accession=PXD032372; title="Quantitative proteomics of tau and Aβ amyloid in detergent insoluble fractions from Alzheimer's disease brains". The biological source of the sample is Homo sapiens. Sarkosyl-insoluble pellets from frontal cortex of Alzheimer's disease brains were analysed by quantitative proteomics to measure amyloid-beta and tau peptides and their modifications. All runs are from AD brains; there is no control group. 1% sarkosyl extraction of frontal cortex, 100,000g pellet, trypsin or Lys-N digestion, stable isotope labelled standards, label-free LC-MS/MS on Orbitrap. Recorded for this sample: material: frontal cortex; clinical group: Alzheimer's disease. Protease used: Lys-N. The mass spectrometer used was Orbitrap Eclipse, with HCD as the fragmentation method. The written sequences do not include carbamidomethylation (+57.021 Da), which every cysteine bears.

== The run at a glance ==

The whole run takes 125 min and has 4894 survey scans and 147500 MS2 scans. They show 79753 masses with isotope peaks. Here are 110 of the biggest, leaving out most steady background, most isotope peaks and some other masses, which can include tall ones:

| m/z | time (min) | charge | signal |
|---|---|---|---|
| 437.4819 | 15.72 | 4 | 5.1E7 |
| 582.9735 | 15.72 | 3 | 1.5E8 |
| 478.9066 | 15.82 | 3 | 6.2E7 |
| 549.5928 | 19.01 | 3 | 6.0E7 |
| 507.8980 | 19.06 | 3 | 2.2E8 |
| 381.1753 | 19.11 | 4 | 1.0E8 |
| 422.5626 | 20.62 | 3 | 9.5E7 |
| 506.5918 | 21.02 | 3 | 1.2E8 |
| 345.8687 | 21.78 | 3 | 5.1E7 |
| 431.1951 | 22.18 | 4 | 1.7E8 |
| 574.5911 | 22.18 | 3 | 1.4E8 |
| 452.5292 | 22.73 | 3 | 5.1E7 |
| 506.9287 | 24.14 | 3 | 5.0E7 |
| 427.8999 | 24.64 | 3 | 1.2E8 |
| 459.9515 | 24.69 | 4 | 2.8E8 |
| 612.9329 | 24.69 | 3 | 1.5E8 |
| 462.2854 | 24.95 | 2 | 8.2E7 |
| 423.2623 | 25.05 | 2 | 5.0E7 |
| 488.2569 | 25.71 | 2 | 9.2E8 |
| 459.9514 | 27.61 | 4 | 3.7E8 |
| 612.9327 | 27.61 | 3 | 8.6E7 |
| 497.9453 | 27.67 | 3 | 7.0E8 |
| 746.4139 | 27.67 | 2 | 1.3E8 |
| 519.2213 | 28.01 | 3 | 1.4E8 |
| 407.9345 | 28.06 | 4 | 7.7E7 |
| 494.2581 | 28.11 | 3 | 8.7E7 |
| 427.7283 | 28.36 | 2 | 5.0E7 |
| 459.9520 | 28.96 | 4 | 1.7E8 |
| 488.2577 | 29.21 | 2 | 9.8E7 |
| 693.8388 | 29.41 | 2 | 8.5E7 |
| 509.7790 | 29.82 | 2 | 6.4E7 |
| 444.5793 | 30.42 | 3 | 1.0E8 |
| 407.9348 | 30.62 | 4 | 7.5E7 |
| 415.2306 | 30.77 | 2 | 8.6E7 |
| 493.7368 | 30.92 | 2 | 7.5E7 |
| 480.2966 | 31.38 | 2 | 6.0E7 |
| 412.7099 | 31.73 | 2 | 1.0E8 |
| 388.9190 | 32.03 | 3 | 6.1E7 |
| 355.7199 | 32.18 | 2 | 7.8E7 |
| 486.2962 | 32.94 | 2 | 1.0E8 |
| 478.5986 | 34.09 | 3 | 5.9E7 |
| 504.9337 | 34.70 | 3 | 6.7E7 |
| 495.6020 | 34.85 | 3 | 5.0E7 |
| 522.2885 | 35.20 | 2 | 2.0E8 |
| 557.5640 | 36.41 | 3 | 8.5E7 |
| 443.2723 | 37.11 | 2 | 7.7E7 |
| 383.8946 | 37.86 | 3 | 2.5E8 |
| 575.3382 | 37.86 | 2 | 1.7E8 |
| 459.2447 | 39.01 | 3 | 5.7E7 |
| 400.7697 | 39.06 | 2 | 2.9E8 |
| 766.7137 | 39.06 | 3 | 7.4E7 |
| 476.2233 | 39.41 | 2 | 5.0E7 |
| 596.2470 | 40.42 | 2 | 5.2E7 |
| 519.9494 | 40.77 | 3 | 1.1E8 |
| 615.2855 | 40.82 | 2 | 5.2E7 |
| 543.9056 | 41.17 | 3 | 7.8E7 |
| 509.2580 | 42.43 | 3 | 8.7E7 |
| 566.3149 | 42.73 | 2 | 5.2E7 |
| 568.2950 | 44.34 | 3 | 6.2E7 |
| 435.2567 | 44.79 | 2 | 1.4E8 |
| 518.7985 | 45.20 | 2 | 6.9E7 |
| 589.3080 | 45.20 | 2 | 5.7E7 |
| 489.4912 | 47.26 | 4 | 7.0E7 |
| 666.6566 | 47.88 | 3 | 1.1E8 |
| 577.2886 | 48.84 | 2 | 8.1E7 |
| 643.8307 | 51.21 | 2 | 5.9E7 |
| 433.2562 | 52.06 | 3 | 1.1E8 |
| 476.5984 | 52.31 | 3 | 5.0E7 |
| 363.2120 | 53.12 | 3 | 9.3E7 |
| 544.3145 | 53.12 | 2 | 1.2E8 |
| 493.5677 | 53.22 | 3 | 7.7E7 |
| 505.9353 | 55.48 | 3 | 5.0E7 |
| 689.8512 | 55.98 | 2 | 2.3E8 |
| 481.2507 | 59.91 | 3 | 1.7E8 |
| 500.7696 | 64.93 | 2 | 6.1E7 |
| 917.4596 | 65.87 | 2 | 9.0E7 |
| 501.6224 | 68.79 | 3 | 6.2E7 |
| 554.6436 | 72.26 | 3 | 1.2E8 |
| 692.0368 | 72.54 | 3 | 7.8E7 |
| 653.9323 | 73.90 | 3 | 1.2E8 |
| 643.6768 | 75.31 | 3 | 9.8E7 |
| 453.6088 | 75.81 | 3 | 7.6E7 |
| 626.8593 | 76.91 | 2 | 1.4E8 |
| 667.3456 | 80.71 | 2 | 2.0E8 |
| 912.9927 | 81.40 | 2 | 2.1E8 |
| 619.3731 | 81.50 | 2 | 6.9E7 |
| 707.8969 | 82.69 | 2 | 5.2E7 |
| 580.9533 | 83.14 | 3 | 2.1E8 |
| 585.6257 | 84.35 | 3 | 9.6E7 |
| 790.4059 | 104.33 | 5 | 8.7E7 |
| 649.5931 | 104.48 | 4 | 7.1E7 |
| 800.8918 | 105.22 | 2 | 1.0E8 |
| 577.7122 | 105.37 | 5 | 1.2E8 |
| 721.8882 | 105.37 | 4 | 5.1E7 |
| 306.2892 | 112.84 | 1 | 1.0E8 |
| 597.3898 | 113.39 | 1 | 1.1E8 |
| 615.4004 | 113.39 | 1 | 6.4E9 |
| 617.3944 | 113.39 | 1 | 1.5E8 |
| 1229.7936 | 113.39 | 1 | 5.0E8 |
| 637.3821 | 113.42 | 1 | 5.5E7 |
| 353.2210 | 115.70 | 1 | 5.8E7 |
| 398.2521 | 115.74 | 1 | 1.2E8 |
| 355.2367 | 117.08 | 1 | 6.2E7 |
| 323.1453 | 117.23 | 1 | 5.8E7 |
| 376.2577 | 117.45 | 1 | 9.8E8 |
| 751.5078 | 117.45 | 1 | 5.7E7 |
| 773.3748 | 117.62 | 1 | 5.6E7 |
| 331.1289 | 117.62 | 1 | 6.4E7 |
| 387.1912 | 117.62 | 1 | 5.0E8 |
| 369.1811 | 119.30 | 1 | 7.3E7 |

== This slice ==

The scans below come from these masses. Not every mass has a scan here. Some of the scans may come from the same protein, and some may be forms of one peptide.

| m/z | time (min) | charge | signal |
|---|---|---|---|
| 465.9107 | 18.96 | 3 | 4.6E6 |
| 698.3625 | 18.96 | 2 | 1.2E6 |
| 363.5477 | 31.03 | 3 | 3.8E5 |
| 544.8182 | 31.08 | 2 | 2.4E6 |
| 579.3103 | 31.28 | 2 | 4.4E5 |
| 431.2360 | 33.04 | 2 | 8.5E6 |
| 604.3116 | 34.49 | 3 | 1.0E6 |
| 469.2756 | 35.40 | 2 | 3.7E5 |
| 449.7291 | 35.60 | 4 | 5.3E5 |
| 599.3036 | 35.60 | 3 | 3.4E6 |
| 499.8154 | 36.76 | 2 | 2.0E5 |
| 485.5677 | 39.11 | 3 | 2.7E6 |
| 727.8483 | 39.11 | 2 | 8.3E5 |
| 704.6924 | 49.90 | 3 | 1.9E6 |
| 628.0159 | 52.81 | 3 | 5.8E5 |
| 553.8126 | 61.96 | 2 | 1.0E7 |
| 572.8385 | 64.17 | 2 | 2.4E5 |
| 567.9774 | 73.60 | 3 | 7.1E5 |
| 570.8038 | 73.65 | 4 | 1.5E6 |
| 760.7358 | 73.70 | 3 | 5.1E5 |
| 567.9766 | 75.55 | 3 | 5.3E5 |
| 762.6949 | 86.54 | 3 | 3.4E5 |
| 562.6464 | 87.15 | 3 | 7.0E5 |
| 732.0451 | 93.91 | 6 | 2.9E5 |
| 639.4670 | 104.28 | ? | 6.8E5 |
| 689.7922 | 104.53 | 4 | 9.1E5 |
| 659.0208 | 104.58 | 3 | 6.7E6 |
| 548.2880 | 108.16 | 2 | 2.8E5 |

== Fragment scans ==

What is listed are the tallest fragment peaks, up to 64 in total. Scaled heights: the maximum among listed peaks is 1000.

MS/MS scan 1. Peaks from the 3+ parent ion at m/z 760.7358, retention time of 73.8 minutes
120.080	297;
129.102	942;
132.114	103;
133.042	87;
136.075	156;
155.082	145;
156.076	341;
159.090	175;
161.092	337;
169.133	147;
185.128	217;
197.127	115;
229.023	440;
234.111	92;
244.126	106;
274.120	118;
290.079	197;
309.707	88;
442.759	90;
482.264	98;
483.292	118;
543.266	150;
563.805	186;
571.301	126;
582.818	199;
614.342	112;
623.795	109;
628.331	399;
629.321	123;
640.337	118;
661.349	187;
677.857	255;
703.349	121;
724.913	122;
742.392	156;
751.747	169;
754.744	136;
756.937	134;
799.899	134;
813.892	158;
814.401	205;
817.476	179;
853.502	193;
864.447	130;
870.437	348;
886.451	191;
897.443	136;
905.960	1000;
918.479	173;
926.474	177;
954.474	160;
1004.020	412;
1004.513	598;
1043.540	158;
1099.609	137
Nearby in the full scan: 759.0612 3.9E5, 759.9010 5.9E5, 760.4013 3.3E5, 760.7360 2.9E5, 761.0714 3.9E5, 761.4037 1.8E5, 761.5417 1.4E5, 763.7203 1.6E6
Best hit: KEFHQAGKPIGLCCIAPVLAA (0.90)
From: Glutamine amidotransferase-like class 1 domain-containing protein 3, mitochondrial (GATD3, P0DPI2)
What each peak is:
905.960: b16++
1004.513: b18++ isotope
1004.020: b18++
870.437: b15++
161.092: y2+
120.080: immonium F
926.474: b8+
954.474: b17++
813.892: b14++
754.744: precursor-H2O+++
897.443: b16-NH3++
133.042: immonium C(cam)

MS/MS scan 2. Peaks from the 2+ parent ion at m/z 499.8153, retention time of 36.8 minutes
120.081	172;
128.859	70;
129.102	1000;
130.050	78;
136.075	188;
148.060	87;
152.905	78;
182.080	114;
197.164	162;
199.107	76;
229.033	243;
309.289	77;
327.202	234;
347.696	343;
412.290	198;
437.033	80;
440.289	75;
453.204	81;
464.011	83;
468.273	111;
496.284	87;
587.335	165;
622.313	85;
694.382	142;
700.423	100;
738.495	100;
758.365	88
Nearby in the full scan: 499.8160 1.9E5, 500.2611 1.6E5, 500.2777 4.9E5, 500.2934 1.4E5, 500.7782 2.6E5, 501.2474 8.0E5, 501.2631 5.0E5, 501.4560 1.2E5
Best hit: KAVLPTKLE (0.99)
From: Protein piccolo (PCLO, Q9Y6V0)
What each peak is:
412.290: b4+
587.335: y5+
738.495: b7+
700.423: y6+
148.060: y1+
130.050: y1-H2O+

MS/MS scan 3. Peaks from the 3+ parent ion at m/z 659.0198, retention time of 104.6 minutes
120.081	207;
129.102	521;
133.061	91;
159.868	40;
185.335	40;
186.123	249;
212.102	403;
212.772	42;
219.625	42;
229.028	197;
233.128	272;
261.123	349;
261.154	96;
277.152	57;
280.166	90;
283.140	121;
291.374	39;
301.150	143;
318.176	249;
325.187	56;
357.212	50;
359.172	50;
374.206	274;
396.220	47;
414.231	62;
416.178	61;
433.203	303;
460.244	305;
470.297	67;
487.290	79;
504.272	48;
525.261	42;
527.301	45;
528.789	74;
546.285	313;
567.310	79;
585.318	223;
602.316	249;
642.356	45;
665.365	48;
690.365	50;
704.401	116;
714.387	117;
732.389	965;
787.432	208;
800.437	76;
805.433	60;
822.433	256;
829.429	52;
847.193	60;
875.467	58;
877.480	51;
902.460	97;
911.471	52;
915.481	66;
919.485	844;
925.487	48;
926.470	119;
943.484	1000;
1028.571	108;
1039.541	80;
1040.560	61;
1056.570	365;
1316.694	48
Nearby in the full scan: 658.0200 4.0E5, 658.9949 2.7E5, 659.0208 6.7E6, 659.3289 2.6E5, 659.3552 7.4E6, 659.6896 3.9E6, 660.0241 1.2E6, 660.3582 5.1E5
Best hit: KLDLDFPNLPYLLDGKN (0.99)
From: Glutathione S-transferase Mu 3 (GSTM3, P21266)
What each peak is:
943.484: b8+
732.389: b6+
919.485: y8+
212.102: int. PN
1056.570: b9+
261.123: int. PY
546.285: y5+
460.244: y8++
433.203: y4+
374.206: int. LPY
233.128: int. PY-CO
822.433: y7+
318.176: y3+
602.316: int. PYLLD
186.123: int. GK
585.318: b5+
120.081: immonium F
301.150: y3-NH3+
714.387: b6-H2O+
1028.571: a9+
902.460: y8-NH3+
261.154: y2+
133.061: y1+
1039.541: b9-NH3+
487.290: int. LPYL
567.310: b5-H2O+
528.789: b9++
470.297: b4+
414.231: int. LDGK
416.178: y4-NH3+
277.152: int. YL
325.187: int. PNL
359.172: int. FPN
357.212: b3+
1316.694: b11+

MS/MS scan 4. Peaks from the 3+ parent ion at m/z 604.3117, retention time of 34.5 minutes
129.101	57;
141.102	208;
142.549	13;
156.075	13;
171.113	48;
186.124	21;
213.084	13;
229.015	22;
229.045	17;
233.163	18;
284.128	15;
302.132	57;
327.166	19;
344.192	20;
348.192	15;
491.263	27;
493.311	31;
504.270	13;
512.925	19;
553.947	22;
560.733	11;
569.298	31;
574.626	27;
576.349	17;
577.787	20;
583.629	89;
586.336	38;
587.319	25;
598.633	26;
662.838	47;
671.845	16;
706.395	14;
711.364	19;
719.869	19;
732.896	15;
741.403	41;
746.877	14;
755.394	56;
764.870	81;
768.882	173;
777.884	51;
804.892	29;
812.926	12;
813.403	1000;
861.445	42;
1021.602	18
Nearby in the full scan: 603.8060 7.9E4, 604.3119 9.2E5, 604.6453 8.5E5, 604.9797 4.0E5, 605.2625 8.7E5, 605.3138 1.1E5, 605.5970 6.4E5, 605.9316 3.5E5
Best hit: GKPPAQQPGHEKSQPGPA (0.30) / KGPEFRSRSKM[+15.9949]KTEN (0.25)
Different peptides fit this precursor.
What each peak is (top candidate):
813.403: y8+
764.870: y15++
662.838: b13-H2O++
861.445: b9+
804.892: y16-NH3++
598.633: precursor-NH3+++
186.124: b2+
344.192: int. KSQ
671.845: b13++
812.926: b16++

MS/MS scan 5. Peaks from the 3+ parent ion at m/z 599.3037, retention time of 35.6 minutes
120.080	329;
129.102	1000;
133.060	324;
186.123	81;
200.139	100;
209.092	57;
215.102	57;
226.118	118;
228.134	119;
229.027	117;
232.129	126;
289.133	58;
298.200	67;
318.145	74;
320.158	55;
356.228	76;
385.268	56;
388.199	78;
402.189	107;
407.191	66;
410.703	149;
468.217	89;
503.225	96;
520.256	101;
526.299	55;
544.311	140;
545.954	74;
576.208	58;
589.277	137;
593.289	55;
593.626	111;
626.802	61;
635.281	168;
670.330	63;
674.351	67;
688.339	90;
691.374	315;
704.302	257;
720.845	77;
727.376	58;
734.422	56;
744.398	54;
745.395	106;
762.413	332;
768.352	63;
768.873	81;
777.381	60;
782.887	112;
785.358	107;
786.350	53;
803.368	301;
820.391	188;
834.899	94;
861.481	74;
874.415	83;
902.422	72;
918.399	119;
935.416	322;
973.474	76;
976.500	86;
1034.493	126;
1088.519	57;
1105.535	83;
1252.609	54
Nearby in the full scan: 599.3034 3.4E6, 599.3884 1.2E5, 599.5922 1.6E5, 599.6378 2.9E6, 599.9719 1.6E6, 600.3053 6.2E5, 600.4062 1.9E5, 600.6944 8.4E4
Best hit: KNLSTFAVDGKDCKVN (0.99)
From: Glutamine amidotransferase-like class 1 domain-containing protein 3, mitochondrial (GATD3, P0DPI2)
What each peak is:
762.413: b7+
120.080: immonium F
133.060: y1+
935.416: y8+
691.374: b6+
803.368: y7-NH3+
820.391: y7+
635.281: y5+
410.703: y7++
544.311: b5+
1034.493: y9+
232.129: y2+
918.399: y8-NH3+
228.134: int. NL
226.118: b2-NH3+
782.887: b14++
593.626: precursor-NH3+++
402.189: y7-NH3++
745.395: b7-NH3+
520.256: y4+
200.139: int. NL-CO
503.225: y4-NH3+
468.217: y8++
976.500: b9+
1105.535: y10+
186.123: int. GK
768.873: y14-NH3++
388.199: int. CKV
720.845: y13++
356.228: b3+
861.481: b8+
318.145: y5++
674.351: b6-NH3+
407.191: int. STFA
626.802: y11++
777.381: y14++
289.133: int. CK
215.102: y2-NH3+
1088.519: y10-NH3+
734.422: a7+
526.299: b5-H2O+
320.158: int. TFA
744.398: b7-H2O+
1252.609: y11+

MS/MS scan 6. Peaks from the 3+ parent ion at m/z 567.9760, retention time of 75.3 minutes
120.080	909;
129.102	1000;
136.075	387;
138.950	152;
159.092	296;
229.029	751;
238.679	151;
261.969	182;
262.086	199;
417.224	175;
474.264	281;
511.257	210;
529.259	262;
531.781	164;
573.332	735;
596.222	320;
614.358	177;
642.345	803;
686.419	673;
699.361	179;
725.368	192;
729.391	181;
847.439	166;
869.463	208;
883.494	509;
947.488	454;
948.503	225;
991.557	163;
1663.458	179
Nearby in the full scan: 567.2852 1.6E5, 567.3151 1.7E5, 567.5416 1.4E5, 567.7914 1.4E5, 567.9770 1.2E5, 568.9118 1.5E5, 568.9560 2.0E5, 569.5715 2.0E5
Best hit: KTDPSILGGM[+15.9949]IVRIGE (0.90)
From: ATP synthase peripheral stalk subunit OSCP, mitochondrial (ATP5PO, P48047)
What each peak is:
642.345: b6+
573.332: y5+
686.419: y6+
883.494: y9-CH4SO+
947.488: y9+
474.264: y4+
529.259: b5+
511.257: b5-H2O+
869.463: b9+
262.086: int. GGM[+15.9949]
417.224: y7++

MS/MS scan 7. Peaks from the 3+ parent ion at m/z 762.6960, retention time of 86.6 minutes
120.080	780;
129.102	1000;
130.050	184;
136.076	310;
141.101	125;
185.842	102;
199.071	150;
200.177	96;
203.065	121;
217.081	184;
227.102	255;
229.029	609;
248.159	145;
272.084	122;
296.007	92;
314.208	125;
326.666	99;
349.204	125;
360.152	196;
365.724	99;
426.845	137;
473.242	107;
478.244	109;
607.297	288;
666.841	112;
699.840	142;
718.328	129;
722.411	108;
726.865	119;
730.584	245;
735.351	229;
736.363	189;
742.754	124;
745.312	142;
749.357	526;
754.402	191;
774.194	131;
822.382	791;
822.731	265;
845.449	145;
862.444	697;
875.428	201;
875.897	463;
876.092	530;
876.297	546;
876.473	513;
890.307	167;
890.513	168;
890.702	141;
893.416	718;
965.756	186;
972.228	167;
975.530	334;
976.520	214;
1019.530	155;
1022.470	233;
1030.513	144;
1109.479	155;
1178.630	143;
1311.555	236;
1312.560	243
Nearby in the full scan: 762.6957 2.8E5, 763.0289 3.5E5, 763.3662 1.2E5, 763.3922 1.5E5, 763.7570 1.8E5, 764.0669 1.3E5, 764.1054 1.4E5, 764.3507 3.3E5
Best hit: KFNPFDLISDSEASQEETTK (0.99)
From: Protein piccolo (PCLO, Q9Y6V0)
What each peak is:
129.102: y1-H2O+
822.382: y7+
120.080: immonium F
893.416: y8+
862.444: b7+
749.357: b6+
975.530: b8+
607.297: y5+
1312.560: y12+ isotope
1311.555: y12+
1022.470: y9+
735.351: y6+
875.428: y8-H2O+
360.152: int. PFD
1109.479: y10+
248.159: y2+
718.328: y6-NH3+
314.208: int. LIS
349.204: y3+
478.244: y4+
473.242: int. PFDL

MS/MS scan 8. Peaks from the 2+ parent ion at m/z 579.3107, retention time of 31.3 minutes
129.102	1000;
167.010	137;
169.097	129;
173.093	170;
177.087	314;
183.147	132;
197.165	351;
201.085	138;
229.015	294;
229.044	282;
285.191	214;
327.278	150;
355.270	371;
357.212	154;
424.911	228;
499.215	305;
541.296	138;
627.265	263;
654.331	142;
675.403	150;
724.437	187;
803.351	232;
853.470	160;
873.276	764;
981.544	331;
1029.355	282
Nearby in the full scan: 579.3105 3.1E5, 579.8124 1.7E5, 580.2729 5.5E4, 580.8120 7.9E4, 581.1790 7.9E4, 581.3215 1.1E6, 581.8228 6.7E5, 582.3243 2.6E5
Best hit: KILPGGSAEQTG (0.90)
From: Protein piccolo (PCLO, Q9Y6V0)
What each peak is:
355.270: b3+
981.544: b10+
177.087: y2+
499.215: int. PGGSAE
803.351: y9+
724.437: b8+
853.470: b9+
327.278: a3+

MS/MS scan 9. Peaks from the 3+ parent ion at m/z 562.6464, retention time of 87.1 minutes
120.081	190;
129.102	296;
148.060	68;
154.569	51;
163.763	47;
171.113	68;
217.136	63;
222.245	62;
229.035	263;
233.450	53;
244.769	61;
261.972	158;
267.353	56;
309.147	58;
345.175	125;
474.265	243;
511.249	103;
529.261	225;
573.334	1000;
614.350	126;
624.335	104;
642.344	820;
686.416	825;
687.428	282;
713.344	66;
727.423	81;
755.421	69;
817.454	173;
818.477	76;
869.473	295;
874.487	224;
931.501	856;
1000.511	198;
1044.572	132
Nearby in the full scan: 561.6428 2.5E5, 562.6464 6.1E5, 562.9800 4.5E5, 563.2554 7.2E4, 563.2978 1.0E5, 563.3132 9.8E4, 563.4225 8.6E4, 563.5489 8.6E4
Compared with scan 6, the neutral mass is about 15.99 Da lighter. Recurring here: that scan's b5+, b6+, b9+, y4+, y5+ and y6+. Shifted by that mass: that scan's y9+ to 931.501.
Best hit: KTDPSILGGMIVRIGE (0.99)
From: ATP synthase peripheral stalk subunit OSCP, mitochondrial (ATP5PO, P48047)
What each peak is:
573.334: y5+
931.501: y9+
686.416: y6+
642.344: b6+
869.473: b9+
474.265: y4+
529.261: b5+
874.487: y8+
1000.511: b10+
817.454: y7+
1044.572: y10+
614.350: a6+
345.175: b3+
624.335: b6-H2O+
511.249: b5-H2O+
755.421: b7+
148.060: y1+
171.113: int. LG

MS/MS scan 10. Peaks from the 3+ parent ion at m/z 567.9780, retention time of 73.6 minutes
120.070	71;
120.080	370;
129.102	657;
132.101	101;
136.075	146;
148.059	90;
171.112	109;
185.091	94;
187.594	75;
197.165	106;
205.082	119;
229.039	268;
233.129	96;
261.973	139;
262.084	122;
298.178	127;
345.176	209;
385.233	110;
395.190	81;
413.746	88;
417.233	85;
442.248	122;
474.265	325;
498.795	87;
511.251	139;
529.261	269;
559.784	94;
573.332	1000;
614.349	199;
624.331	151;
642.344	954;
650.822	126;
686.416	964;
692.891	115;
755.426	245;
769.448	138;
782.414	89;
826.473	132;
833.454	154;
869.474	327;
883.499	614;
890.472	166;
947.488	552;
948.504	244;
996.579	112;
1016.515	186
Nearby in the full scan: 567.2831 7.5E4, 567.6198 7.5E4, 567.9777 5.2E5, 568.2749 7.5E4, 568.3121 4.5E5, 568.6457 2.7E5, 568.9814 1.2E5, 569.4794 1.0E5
The same precursor as scan 6, but 2 min earlier. Recurring here: that scan's b5+, b6+, b9+, y4+, y5+, y6+, y7++ and y9+.
Best hit: KTDPSILGGM[+15.9949]IVRIGE (0.99)
From: ATP synthase peripheral stalk subunit OSCP, mitochondrial (ATP5PO, P48047)
What each peak is:
573.332: y5+
686.416: y6+
642.344: b6+
883.499: y9-CH4SO+
947.488: y9+
869.474: b9+
474.265: y4+
529.261: b5+
755.426: b7+
345.176: b3+
614.349: a6+
1016.515: b10+
890.472: y8+
833.454: y7+
624.331: b6-H2O+
511.251: b5-H2O+
826.473: y8-CH4SO+
262.084: int. GGM[+15.9949]
205.082: y2+
692.891: b13++
996.579: y10-CH4SO+
385.233: y7-CH4SO++
171.112: int. LG
185.091: int. PS
148.059: y1+
417.233: y7++

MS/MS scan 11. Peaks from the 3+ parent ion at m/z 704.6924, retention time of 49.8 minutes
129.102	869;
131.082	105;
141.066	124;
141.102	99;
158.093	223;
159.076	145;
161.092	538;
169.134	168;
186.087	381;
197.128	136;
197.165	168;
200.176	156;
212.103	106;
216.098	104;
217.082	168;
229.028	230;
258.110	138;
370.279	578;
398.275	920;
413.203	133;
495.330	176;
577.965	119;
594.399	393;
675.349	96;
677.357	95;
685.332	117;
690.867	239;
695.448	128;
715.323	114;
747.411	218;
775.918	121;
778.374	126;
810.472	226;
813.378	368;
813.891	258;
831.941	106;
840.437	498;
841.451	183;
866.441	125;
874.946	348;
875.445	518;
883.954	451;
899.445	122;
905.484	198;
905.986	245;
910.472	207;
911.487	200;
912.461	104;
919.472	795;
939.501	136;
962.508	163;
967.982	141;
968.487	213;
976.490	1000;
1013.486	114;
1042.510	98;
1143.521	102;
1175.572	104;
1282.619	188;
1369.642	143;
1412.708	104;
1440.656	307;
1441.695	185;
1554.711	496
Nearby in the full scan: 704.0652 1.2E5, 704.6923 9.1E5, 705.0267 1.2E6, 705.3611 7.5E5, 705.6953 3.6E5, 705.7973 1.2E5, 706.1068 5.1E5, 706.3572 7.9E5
Best hit: KVGIPVTDENGNRLGESANAA (0.99)
From: Sideroflexin-1 (SFXN1, Q9H9B4)
What each peak is:
976.490: b19++
398.275: b4+
919.472: b18++
370.279: a4+
161.092: y2+
875.445: b17-NH3++
840.437: b16++
883.954: b17++
594.399: b6+
186.087: int. AN
874.946: b17-H2O++
690.867: b13++
810.472: b8+
158.093: int. AN-CO
747.411: b14++
968.487: b19-NH3++ isotope
910.472: b18-H2O++
495.330: b5+
169.134: int. PV-CO
217.082: int. TD
200.176: a2+
159.076: int. SA
967.982: b19-NH3++
258.110: y3-NH3+
939.501: b9+
197.128: int. PV
413.203: int. PVTD
695.448: b7+
141.066: int. SA-H2O
775.918: b15++
715.323: y8-NH3+
131.082: int. SA-CO

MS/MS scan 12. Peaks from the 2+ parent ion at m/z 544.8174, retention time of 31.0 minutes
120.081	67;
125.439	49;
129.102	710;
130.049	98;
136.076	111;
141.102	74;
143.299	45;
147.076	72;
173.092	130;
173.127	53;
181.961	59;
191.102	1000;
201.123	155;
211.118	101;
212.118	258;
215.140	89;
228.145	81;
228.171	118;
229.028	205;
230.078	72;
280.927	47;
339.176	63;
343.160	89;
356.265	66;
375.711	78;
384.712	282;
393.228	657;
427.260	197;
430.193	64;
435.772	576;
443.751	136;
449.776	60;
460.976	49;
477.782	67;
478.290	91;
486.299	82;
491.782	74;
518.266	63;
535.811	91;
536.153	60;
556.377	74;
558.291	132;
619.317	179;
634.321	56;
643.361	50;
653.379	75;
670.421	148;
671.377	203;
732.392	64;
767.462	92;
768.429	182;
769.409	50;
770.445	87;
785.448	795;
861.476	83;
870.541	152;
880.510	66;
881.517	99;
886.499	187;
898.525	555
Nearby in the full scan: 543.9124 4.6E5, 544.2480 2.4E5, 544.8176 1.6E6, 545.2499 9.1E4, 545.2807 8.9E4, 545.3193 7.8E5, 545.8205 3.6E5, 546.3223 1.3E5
Best hit: KVKSLNDITA (0.99)
From: ATP synthase peripheral stalk subunit OSCP, mitochondrial (ATP5PO, P48047)
What each peak is:
191.102: y2+
785.448: b7+
393.228: b7++
898.525: b8+
384.712: b7-NH3++
768.429: b7-NH3+
201.123: int. SL
870.541: a8+
670.421: b6+
173.092: y2-H2O+
228.171: b2+
881.517: b8-NH3+
535.811: precursor-H2O++
215.140: int. IT
343.160: int. LND
861.476: y8+
556.377: b5+
491.782: b9-NH3++
230.078: int. ND
356.265: b3+
880.510: b8-H2O+
430.193: int. SLND
449.776: b8++
173.127: int. SL-CO

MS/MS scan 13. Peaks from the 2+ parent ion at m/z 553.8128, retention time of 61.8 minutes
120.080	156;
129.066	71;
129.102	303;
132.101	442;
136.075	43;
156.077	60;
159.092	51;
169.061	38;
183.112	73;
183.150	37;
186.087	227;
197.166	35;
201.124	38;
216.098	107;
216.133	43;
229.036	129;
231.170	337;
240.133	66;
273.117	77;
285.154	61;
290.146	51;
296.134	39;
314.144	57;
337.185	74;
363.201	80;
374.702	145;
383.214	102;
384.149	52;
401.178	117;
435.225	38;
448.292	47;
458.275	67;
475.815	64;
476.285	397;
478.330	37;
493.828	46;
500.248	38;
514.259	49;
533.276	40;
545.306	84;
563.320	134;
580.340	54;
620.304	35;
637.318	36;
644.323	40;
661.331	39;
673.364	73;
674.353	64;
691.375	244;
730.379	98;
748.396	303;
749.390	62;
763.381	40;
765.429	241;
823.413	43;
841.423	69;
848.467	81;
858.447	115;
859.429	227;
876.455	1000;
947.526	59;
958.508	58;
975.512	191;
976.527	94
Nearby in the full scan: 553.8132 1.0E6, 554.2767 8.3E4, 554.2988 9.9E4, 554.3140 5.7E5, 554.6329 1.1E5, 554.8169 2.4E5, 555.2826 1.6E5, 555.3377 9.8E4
Best hit: KSFLSQGQVL (0.99)
From: ATP synthase peripheral stalk subunit OSCP, mitochondrial (ATP5PO, P48047)
What each peak is:
876.455: b8+
132.101: y1+
476.285: b4+
231.170: y2+
748.396: b7+
691.375: b6+
186.087: int. QG
859.429: b8-NH3+
120.080: immonium F
374.702: b7++
563.320: b5+
401.178: int. SQGQ
858.447: b8-H2O+
216.098: int. SQ
730.379: b7-H2O+
363.201: b3+
273.117: int. SQG
337.185: b6-H2O++
183.112: int. LS-H2O
673.364: b6-H2O+
458.275: b4-H2O+
674.353: b6-NH3+
285.154: int. GQV
314.144: int. QGQ
448.292: a4+
216.133: b2+
201.124: int. LS
435.225: int. SFLS

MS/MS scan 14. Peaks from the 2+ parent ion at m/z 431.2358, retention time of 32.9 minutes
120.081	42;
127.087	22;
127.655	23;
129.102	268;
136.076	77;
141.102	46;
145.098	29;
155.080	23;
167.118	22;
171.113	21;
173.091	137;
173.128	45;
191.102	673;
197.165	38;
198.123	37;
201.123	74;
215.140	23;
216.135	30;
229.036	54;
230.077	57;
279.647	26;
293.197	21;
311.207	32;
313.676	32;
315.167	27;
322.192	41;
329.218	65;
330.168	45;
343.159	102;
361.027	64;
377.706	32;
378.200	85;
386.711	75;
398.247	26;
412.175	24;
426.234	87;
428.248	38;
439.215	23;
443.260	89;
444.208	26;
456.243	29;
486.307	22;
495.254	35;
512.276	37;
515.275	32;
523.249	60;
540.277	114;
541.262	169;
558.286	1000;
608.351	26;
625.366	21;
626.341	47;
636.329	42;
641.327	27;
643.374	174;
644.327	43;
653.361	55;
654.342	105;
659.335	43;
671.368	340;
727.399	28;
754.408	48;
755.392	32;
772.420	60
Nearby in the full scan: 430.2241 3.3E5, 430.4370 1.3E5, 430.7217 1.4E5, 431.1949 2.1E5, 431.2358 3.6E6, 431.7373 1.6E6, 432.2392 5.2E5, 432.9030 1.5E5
Against scan 12, the neutral mass is about 227.16 Da lighter. The peaks in common include scan 12's y2+. Shifted by that mass, divided by the ion's charge: scan 12's b5+ to 329.218 (b3+ here), b6+ to 443.260 (b4+ here), b7+ to 558.286 (b5+ here), b7++ to 279.647 (b5++ here), b8+ to 671.368 (b6+ here).
Best hit: KSLNDITA (0.99)
From: ATP synthase peripheral stalk subunit OSCP, mitochondrial (ATP5PO, P48047)
What each peak is:
558.286: b5+
191.102: y2+
671.368: b6+
643.374: a6+
541.262: b5-NH3+
173.091: y2-H2O+
540.277: b5-H2O+
654.342: b6-NH3+
343.159: int. LND
443.260: b4+
426.234: b4-NH3+
378.200: b7-NH3++
386.711: b7++
201.123: int. SL
329.218: b3+
772.420: b7+
230.077: int. ND
653.361: b6-H2O+
754.408: b7-H2O+
173.128: int. SL-CO
198.123: b2-H2O+
377.706: b7-H2O++
755.392: b7-NH3+
311.207: b3-H2O+
216.135: b2+
456.243: int. LNDI
315.167: int. SLN
279.647: b5++
444.208: int. NDIT
215.140: int. IT

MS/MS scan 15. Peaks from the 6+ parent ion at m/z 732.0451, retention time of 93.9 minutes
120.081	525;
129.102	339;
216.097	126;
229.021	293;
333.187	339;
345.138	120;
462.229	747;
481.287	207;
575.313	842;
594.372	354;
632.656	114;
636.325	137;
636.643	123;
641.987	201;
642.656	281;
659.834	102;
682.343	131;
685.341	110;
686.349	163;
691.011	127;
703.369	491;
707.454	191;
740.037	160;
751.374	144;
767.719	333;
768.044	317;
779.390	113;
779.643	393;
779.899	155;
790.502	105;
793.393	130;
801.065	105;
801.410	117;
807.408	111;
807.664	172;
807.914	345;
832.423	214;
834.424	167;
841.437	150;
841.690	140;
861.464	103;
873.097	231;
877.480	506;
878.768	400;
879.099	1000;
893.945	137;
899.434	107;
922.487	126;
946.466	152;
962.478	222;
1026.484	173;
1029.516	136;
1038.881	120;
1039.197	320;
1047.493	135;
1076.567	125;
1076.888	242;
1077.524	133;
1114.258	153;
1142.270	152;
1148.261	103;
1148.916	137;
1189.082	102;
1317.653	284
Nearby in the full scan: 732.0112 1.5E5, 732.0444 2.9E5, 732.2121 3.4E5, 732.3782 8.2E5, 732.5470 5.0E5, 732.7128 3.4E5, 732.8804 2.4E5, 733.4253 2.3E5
Best hit: KEPRWDQSTFIGRANHFFTVTDPRNILLTNEQLESAR (0.90)
From: Sideroflexin-1 (SFXN1, Q9H9B4)
What each peak is:
879.099: b22+++ isotope
575.313: y5+
462.229: y4+
120.081: immonium F
877.480: y15++
703.369: y6+
878.768: b22+++
594.372: int. PRNIL
333.187: y3+
1317.653: b22++
962.478: b16++
832.423: y7+
481.287: int. PRNI
641.987: b16+++
707.454: int. PRNILL
686.349: y6-NH3+
740.037: b18+++
1114.258: b28+++
946.466: y8+
893.945: b15++
1029.516: y9-H2O+
1047.493: y9+
691.011: b17+++
216.097: int. QS
1076.567: b27+++
345.138: int. TNE
801.410: b13++

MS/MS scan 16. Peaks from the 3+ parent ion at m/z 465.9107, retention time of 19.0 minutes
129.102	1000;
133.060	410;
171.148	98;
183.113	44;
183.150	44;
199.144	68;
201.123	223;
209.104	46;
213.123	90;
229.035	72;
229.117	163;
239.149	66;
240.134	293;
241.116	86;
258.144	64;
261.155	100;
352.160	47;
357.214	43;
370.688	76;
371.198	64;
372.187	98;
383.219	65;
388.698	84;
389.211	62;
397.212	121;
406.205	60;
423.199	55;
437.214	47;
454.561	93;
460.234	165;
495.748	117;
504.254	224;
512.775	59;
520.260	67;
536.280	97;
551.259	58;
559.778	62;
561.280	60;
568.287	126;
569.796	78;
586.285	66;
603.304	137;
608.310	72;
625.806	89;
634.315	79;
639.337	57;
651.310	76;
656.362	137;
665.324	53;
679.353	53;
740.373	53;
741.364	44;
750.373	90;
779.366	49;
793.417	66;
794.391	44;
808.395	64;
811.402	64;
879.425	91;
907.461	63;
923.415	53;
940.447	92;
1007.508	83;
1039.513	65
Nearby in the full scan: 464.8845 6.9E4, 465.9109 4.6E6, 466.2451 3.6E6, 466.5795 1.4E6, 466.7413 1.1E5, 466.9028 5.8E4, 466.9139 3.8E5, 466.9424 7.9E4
Best hit: KEVVEAHVDQKN (0.99)
From: Glutamine amidotransferase-like class 1 domain-containing protein 3, mitochondrial (GATD3, P0DPI2)
What each peak is:
133.060: y1+
240.134: b2-H2O+
504.254: b9++
201.123: int. EV-CO
460.234: precursor-NH3+++
229.117: int. EV
656.362: b6+
603.304: y5+
568.287: b10++
397.212: b7++
495.748: b9-NH3++
261.155: y2+
372.187: y3-NH3+
171.148: int. VV-CO
940.447: y8+
625.806: y11-NH3++
241.116: b2-NH3+
388.698: b7-NH3++
1007.508: b9+
634.315: y11++
569.796: y10++
370.688: y6++
199.144: int. VV
520.260: y9++
586.285: y5-NH3+
793.417: b7+
1039.513: y9+
811.402: y7+
258.144: b2+
559.778: b10-NH3++
389.211: y3+
406.205: y7++
561.280: y10-NH3++
639.337: b6-NH3+
423.199: int. AHVD
740.373: y6+
923.415: y8-NH3+
437.214: int. VEAH
352.160: int. HVD
209.104: int. AH
357.214: b3+

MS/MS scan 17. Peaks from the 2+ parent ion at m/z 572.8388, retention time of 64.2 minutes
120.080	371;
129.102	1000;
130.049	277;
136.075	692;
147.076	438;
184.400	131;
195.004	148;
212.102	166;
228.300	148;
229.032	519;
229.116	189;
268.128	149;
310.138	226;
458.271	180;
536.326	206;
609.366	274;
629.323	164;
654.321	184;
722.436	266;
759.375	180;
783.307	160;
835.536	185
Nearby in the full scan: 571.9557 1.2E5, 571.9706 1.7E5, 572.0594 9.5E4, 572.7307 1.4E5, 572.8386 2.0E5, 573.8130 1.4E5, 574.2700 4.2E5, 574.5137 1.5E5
Best hit: KQLPAAILYQ (0.90)
From: Protein piccolo (PCLO, Q9Y6V0)
What each peak is:
136.075: immonium Y
147.076: y1+
130.049: y1-NH3+
609.366: b6+
310.138: y2+
835.536: b8+

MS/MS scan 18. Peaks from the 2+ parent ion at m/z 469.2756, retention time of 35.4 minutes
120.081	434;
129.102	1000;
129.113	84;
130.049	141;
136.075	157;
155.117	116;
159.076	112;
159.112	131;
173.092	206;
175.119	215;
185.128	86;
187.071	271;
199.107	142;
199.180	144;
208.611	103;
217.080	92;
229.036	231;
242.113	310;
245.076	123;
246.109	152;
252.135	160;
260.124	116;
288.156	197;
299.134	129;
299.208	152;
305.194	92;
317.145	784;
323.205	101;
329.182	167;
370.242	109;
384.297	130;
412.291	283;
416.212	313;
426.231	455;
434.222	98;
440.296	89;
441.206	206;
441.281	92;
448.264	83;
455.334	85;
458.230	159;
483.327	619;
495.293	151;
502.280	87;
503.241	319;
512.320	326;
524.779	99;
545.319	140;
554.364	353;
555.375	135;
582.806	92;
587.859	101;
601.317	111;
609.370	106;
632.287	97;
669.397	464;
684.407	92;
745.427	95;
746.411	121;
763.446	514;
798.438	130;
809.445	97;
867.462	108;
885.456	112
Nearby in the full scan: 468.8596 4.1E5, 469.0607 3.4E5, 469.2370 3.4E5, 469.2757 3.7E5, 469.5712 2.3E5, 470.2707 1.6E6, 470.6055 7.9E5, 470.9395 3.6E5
Best hit: KALAQPPGVG (0.90)
From: Protein piccolo (PCLO, Q9Y6V0)
What each peak is:
763.446: b8+
426.231: y5+
512.320: b5+
329.182: y4+
495.293: b5-NH3+
746.411: b8-NH3+
609.370: b6+
809.445: y9+
745.427: b8-H2O+
305.194: b6++

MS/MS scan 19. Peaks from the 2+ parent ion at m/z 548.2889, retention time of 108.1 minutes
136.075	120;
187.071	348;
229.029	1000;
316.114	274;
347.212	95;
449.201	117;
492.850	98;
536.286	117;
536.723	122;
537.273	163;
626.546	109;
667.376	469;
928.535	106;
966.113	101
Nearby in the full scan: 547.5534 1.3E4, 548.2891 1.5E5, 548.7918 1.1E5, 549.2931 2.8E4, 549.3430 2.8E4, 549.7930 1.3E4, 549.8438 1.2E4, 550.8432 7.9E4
Best hit: [+42.0106]-SGELPPNINI (0.90)
From: Sideroflexin-1 (SFXN1, Q9H9B4)
What each peak is:
667.376: y6+
187.071: b2+
316.114: b3+
536.286: int. PPNIN

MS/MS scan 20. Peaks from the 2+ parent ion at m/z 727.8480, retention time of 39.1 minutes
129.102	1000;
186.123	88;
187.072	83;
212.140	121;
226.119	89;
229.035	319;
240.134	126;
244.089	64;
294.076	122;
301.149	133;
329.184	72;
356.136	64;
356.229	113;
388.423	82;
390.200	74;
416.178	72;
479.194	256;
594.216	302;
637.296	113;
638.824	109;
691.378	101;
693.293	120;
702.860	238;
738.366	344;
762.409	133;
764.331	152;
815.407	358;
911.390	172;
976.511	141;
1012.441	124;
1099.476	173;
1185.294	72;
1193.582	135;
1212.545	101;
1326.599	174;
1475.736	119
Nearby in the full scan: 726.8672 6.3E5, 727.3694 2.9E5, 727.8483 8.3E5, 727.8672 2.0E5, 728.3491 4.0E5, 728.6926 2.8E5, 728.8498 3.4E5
Against scan 5, the neutral mass is about 341.21 Da lighter. The peaks in common include scan 5's b3+, b6+, b7+ and b9+. Moved by the same mass: that scan's y5+ to 294.076 (y2+ here), y7+ to 479.194 (y4+ here), y8+ to 594.216 (y5+ here), y9+ to 693.293 (y6+ here), y10+ to 764.331 (y7+ here).
Best hit: KNLSTFAVDGKDC (0.99)
From: Glutamine amidotransferase-like class 1 domain-containing protein 3, mitochondrial (GATD3, P0DPI2)
What each peak is:
594.216: y5+
479.194: y4+
1326.599: y12+
1099.476: y10+
911.390: y8+
764.331: y7+
976.511: b9+
301.149: int. DGK
762.409: b7+
1012.441: y9+
294.076: y2+
693.293: y6+
356.229: b3+
638.824: b12++
1212.545: y11+
691.378: b6+
226.119: b2-NH3+
416.178: int. DGKD

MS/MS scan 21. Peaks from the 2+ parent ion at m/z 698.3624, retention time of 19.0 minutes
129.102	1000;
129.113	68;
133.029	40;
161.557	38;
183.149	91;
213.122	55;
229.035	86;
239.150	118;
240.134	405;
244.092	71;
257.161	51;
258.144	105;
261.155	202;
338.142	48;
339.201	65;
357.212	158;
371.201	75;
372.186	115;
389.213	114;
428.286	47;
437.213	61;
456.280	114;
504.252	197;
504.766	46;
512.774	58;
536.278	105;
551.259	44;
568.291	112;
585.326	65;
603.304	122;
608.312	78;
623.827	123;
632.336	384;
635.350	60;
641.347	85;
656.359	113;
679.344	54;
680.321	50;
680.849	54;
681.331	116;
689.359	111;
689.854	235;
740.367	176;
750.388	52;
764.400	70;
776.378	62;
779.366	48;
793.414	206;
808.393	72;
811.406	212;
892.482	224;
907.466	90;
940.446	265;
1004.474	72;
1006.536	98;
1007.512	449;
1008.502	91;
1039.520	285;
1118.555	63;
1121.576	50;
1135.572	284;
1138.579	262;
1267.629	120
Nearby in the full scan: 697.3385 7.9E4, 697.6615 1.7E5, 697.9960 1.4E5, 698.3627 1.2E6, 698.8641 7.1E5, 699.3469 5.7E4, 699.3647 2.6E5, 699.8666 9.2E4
The same neutral mass as scan 16, at another charge and at about the same time. Recurring here: scan 16's b10++, y2+, y3+, y5+, y6+, y7+, y8+ and y9+.
Best hit: KEVVEAHVDQKN (0.99)
From: Glutamine amidotransferase-like class 1 domain-containing protein 3, mitochondrial (GATD3, P0DPI2)
What each peak is:
1007.512: b9+
240.134: b2-H2O+
632.336: b11++
1039.520: y9+
1135.572: b10+
940.446: y8+
1138.579: y10+
689.854: precursor-NH3++
892.482: b8+
811.406: y7+
793.414: b7+
261.155: y2+
740.367: y6+
357.212: b3+
623.827: b11-NH3++
603.304: y5+
1267.629: y11+
372.186: y3-NH3+
389.213: y3+
456.280: b4+
656.359: b6+
568.291: b10++
689.359: precursor-H2O++
258.144: b2+
371.201: y3-H2O+
244.092: int. DQ
339.201: b3-H2O+
585.326: b5+
1118.555: b10-NH3+
437.213: int. VEAH
257.161: int. QK
428.286: a4+

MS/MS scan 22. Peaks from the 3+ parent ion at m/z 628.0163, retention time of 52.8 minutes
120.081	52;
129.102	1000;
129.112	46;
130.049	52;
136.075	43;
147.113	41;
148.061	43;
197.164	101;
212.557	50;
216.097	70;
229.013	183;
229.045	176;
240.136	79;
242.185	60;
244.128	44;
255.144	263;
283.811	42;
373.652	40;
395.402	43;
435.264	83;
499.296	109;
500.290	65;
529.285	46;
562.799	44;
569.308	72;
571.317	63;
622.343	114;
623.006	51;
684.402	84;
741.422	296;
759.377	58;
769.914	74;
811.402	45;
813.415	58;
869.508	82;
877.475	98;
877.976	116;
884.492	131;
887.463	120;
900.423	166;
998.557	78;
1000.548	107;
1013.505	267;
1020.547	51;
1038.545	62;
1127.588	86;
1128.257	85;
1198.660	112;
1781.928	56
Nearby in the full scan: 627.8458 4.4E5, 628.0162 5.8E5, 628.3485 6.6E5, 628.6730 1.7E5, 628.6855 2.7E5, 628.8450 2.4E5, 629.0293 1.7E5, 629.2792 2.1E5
Best hit: KSQVQIAEEKLEGRVAP (0.99)
From: Protein piccolo (PCLO, Q9Y6V0)
What each peak is:
741.422: y7+
884.492: b8+
877.976: y16++ isotope
622.343: precursor-NH3+++
1198.660: y11+
499.296: y5+
877.475: y16++
1127.588: y10+
684.402: b6+
435.264: y8++
869.508: y8+
998.557: y9+
571.317: b5+
129.112: immonium R
562.799: b10-NH3++
Looks chimeric with: KILSCGEVIHV, charge 2, m/z 627.85; its peaks: b2+ 242.185, y2+ 255.144, b8+ 887.463, y8+ 900.423, b9+ 1000.548, y9+ 1013.505

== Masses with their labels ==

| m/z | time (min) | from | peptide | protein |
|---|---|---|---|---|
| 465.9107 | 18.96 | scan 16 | KEVVEAHVDQKN | GATD3 |
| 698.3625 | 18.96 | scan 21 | KEVVEAHVDQKN | GATD3 |
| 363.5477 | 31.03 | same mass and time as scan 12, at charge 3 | KVKSLNDITA | ATP5PO |
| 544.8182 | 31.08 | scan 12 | KVKSLNDITA | ATP5PO |
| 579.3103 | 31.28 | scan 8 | KILPGGSAEQTG | PCLO |
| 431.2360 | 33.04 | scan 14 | KSLNDITA | ATP5PO |
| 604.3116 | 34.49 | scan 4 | GKPPAQQPGHEKSQPGPA (only a guess) | - |
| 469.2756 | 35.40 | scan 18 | KALAQPPGVG | PCLO |
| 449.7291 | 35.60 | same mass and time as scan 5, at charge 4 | KNLSTFAVDGKDCKVN | GATD3 |
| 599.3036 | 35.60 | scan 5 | KNLSTFAVDGKDCKVN | GATD3 |
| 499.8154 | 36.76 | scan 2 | KAVLPTKLE | PCLO |
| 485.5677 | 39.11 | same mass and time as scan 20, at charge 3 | KNLSTFAVDGKDC | GATD3 |
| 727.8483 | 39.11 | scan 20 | KNLSTFAVDGKDC | GATD3 |
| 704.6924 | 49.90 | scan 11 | KVGIPVTDENGNRLGESANAA | SFXN1 |
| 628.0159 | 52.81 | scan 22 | KSQVQIAEEKLEGRVAP | PCLO |
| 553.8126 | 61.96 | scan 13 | KSFLSQGQVL | ATP5PO |
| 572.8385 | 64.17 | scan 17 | KQLPAAILYQ | PCLO |
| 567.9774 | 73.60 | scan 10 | KTDPSILGGM[+15.9949]IVRIGE | ATP5PO |
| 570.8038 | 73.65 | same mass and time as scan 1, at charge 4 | KEFHQAGKPIGLCCIAPVLAA | GATD3 |
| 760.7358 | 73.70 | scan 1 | KEFHQAGKPIGLCCIAPVLAA | GATD3 |
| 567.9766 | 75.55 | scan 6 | KTDPSILGGM[+15.9949]IVRIGE | ATP5PO |
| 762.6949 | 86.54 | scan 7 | KFNPFDLISDSEASQEETTK | PCLO |
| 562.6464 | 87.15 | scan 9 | KTDPSILGGMIVRIGE | ATP5PO |
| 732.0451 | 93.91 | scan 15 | KEPRWDQSTFIGRANHFFTVTDPRNILLTNEQLESAR | SFXN1 |
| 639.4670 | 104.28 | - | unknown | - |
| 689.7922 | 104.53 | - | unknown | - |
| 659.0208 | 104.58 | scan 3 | KLDLDFPNLPYLLDGKN | GSTM3 |
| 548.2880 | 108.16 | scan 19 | [+42.0106]-SGELPPNINI | SFXN1 |

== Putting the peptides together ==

- Scans 1, 5, 16, 20 and 21: 4 peptides of Glutamine amidotransferase-like class 1 domain-containing protein 3, mitochondrial (GATD3, P0DPI2). These scans cover residues 141-156, 164-184 and 223-234 of its 268 residues.
- Scans 2, 7, 8, 17, 18 and 22: 6 peptides of Protein piccolo (PCLO, Q9Y6V0). These scans cover residues 172-191, 389-398, 1042-1050, 1266-1282, 4177-4186 and 4536-4547 of its 5142 residues.
- Scans 6, 9, 10, 12, 13 and 14: 4 peptides of ATP synthase peripheral stalk subunit OSCP, mitochondrial (ATP5PO, P48047). These scans cover residues 88-97, 162-171 and 176-191 of its 213 residues.
- Scans 11, 15 and 19: 3 peptides of Sideroflexin-1 (SFXN1, Q9H9B4). These scans cover residues 2-48 and 202-222 of its 322 residues.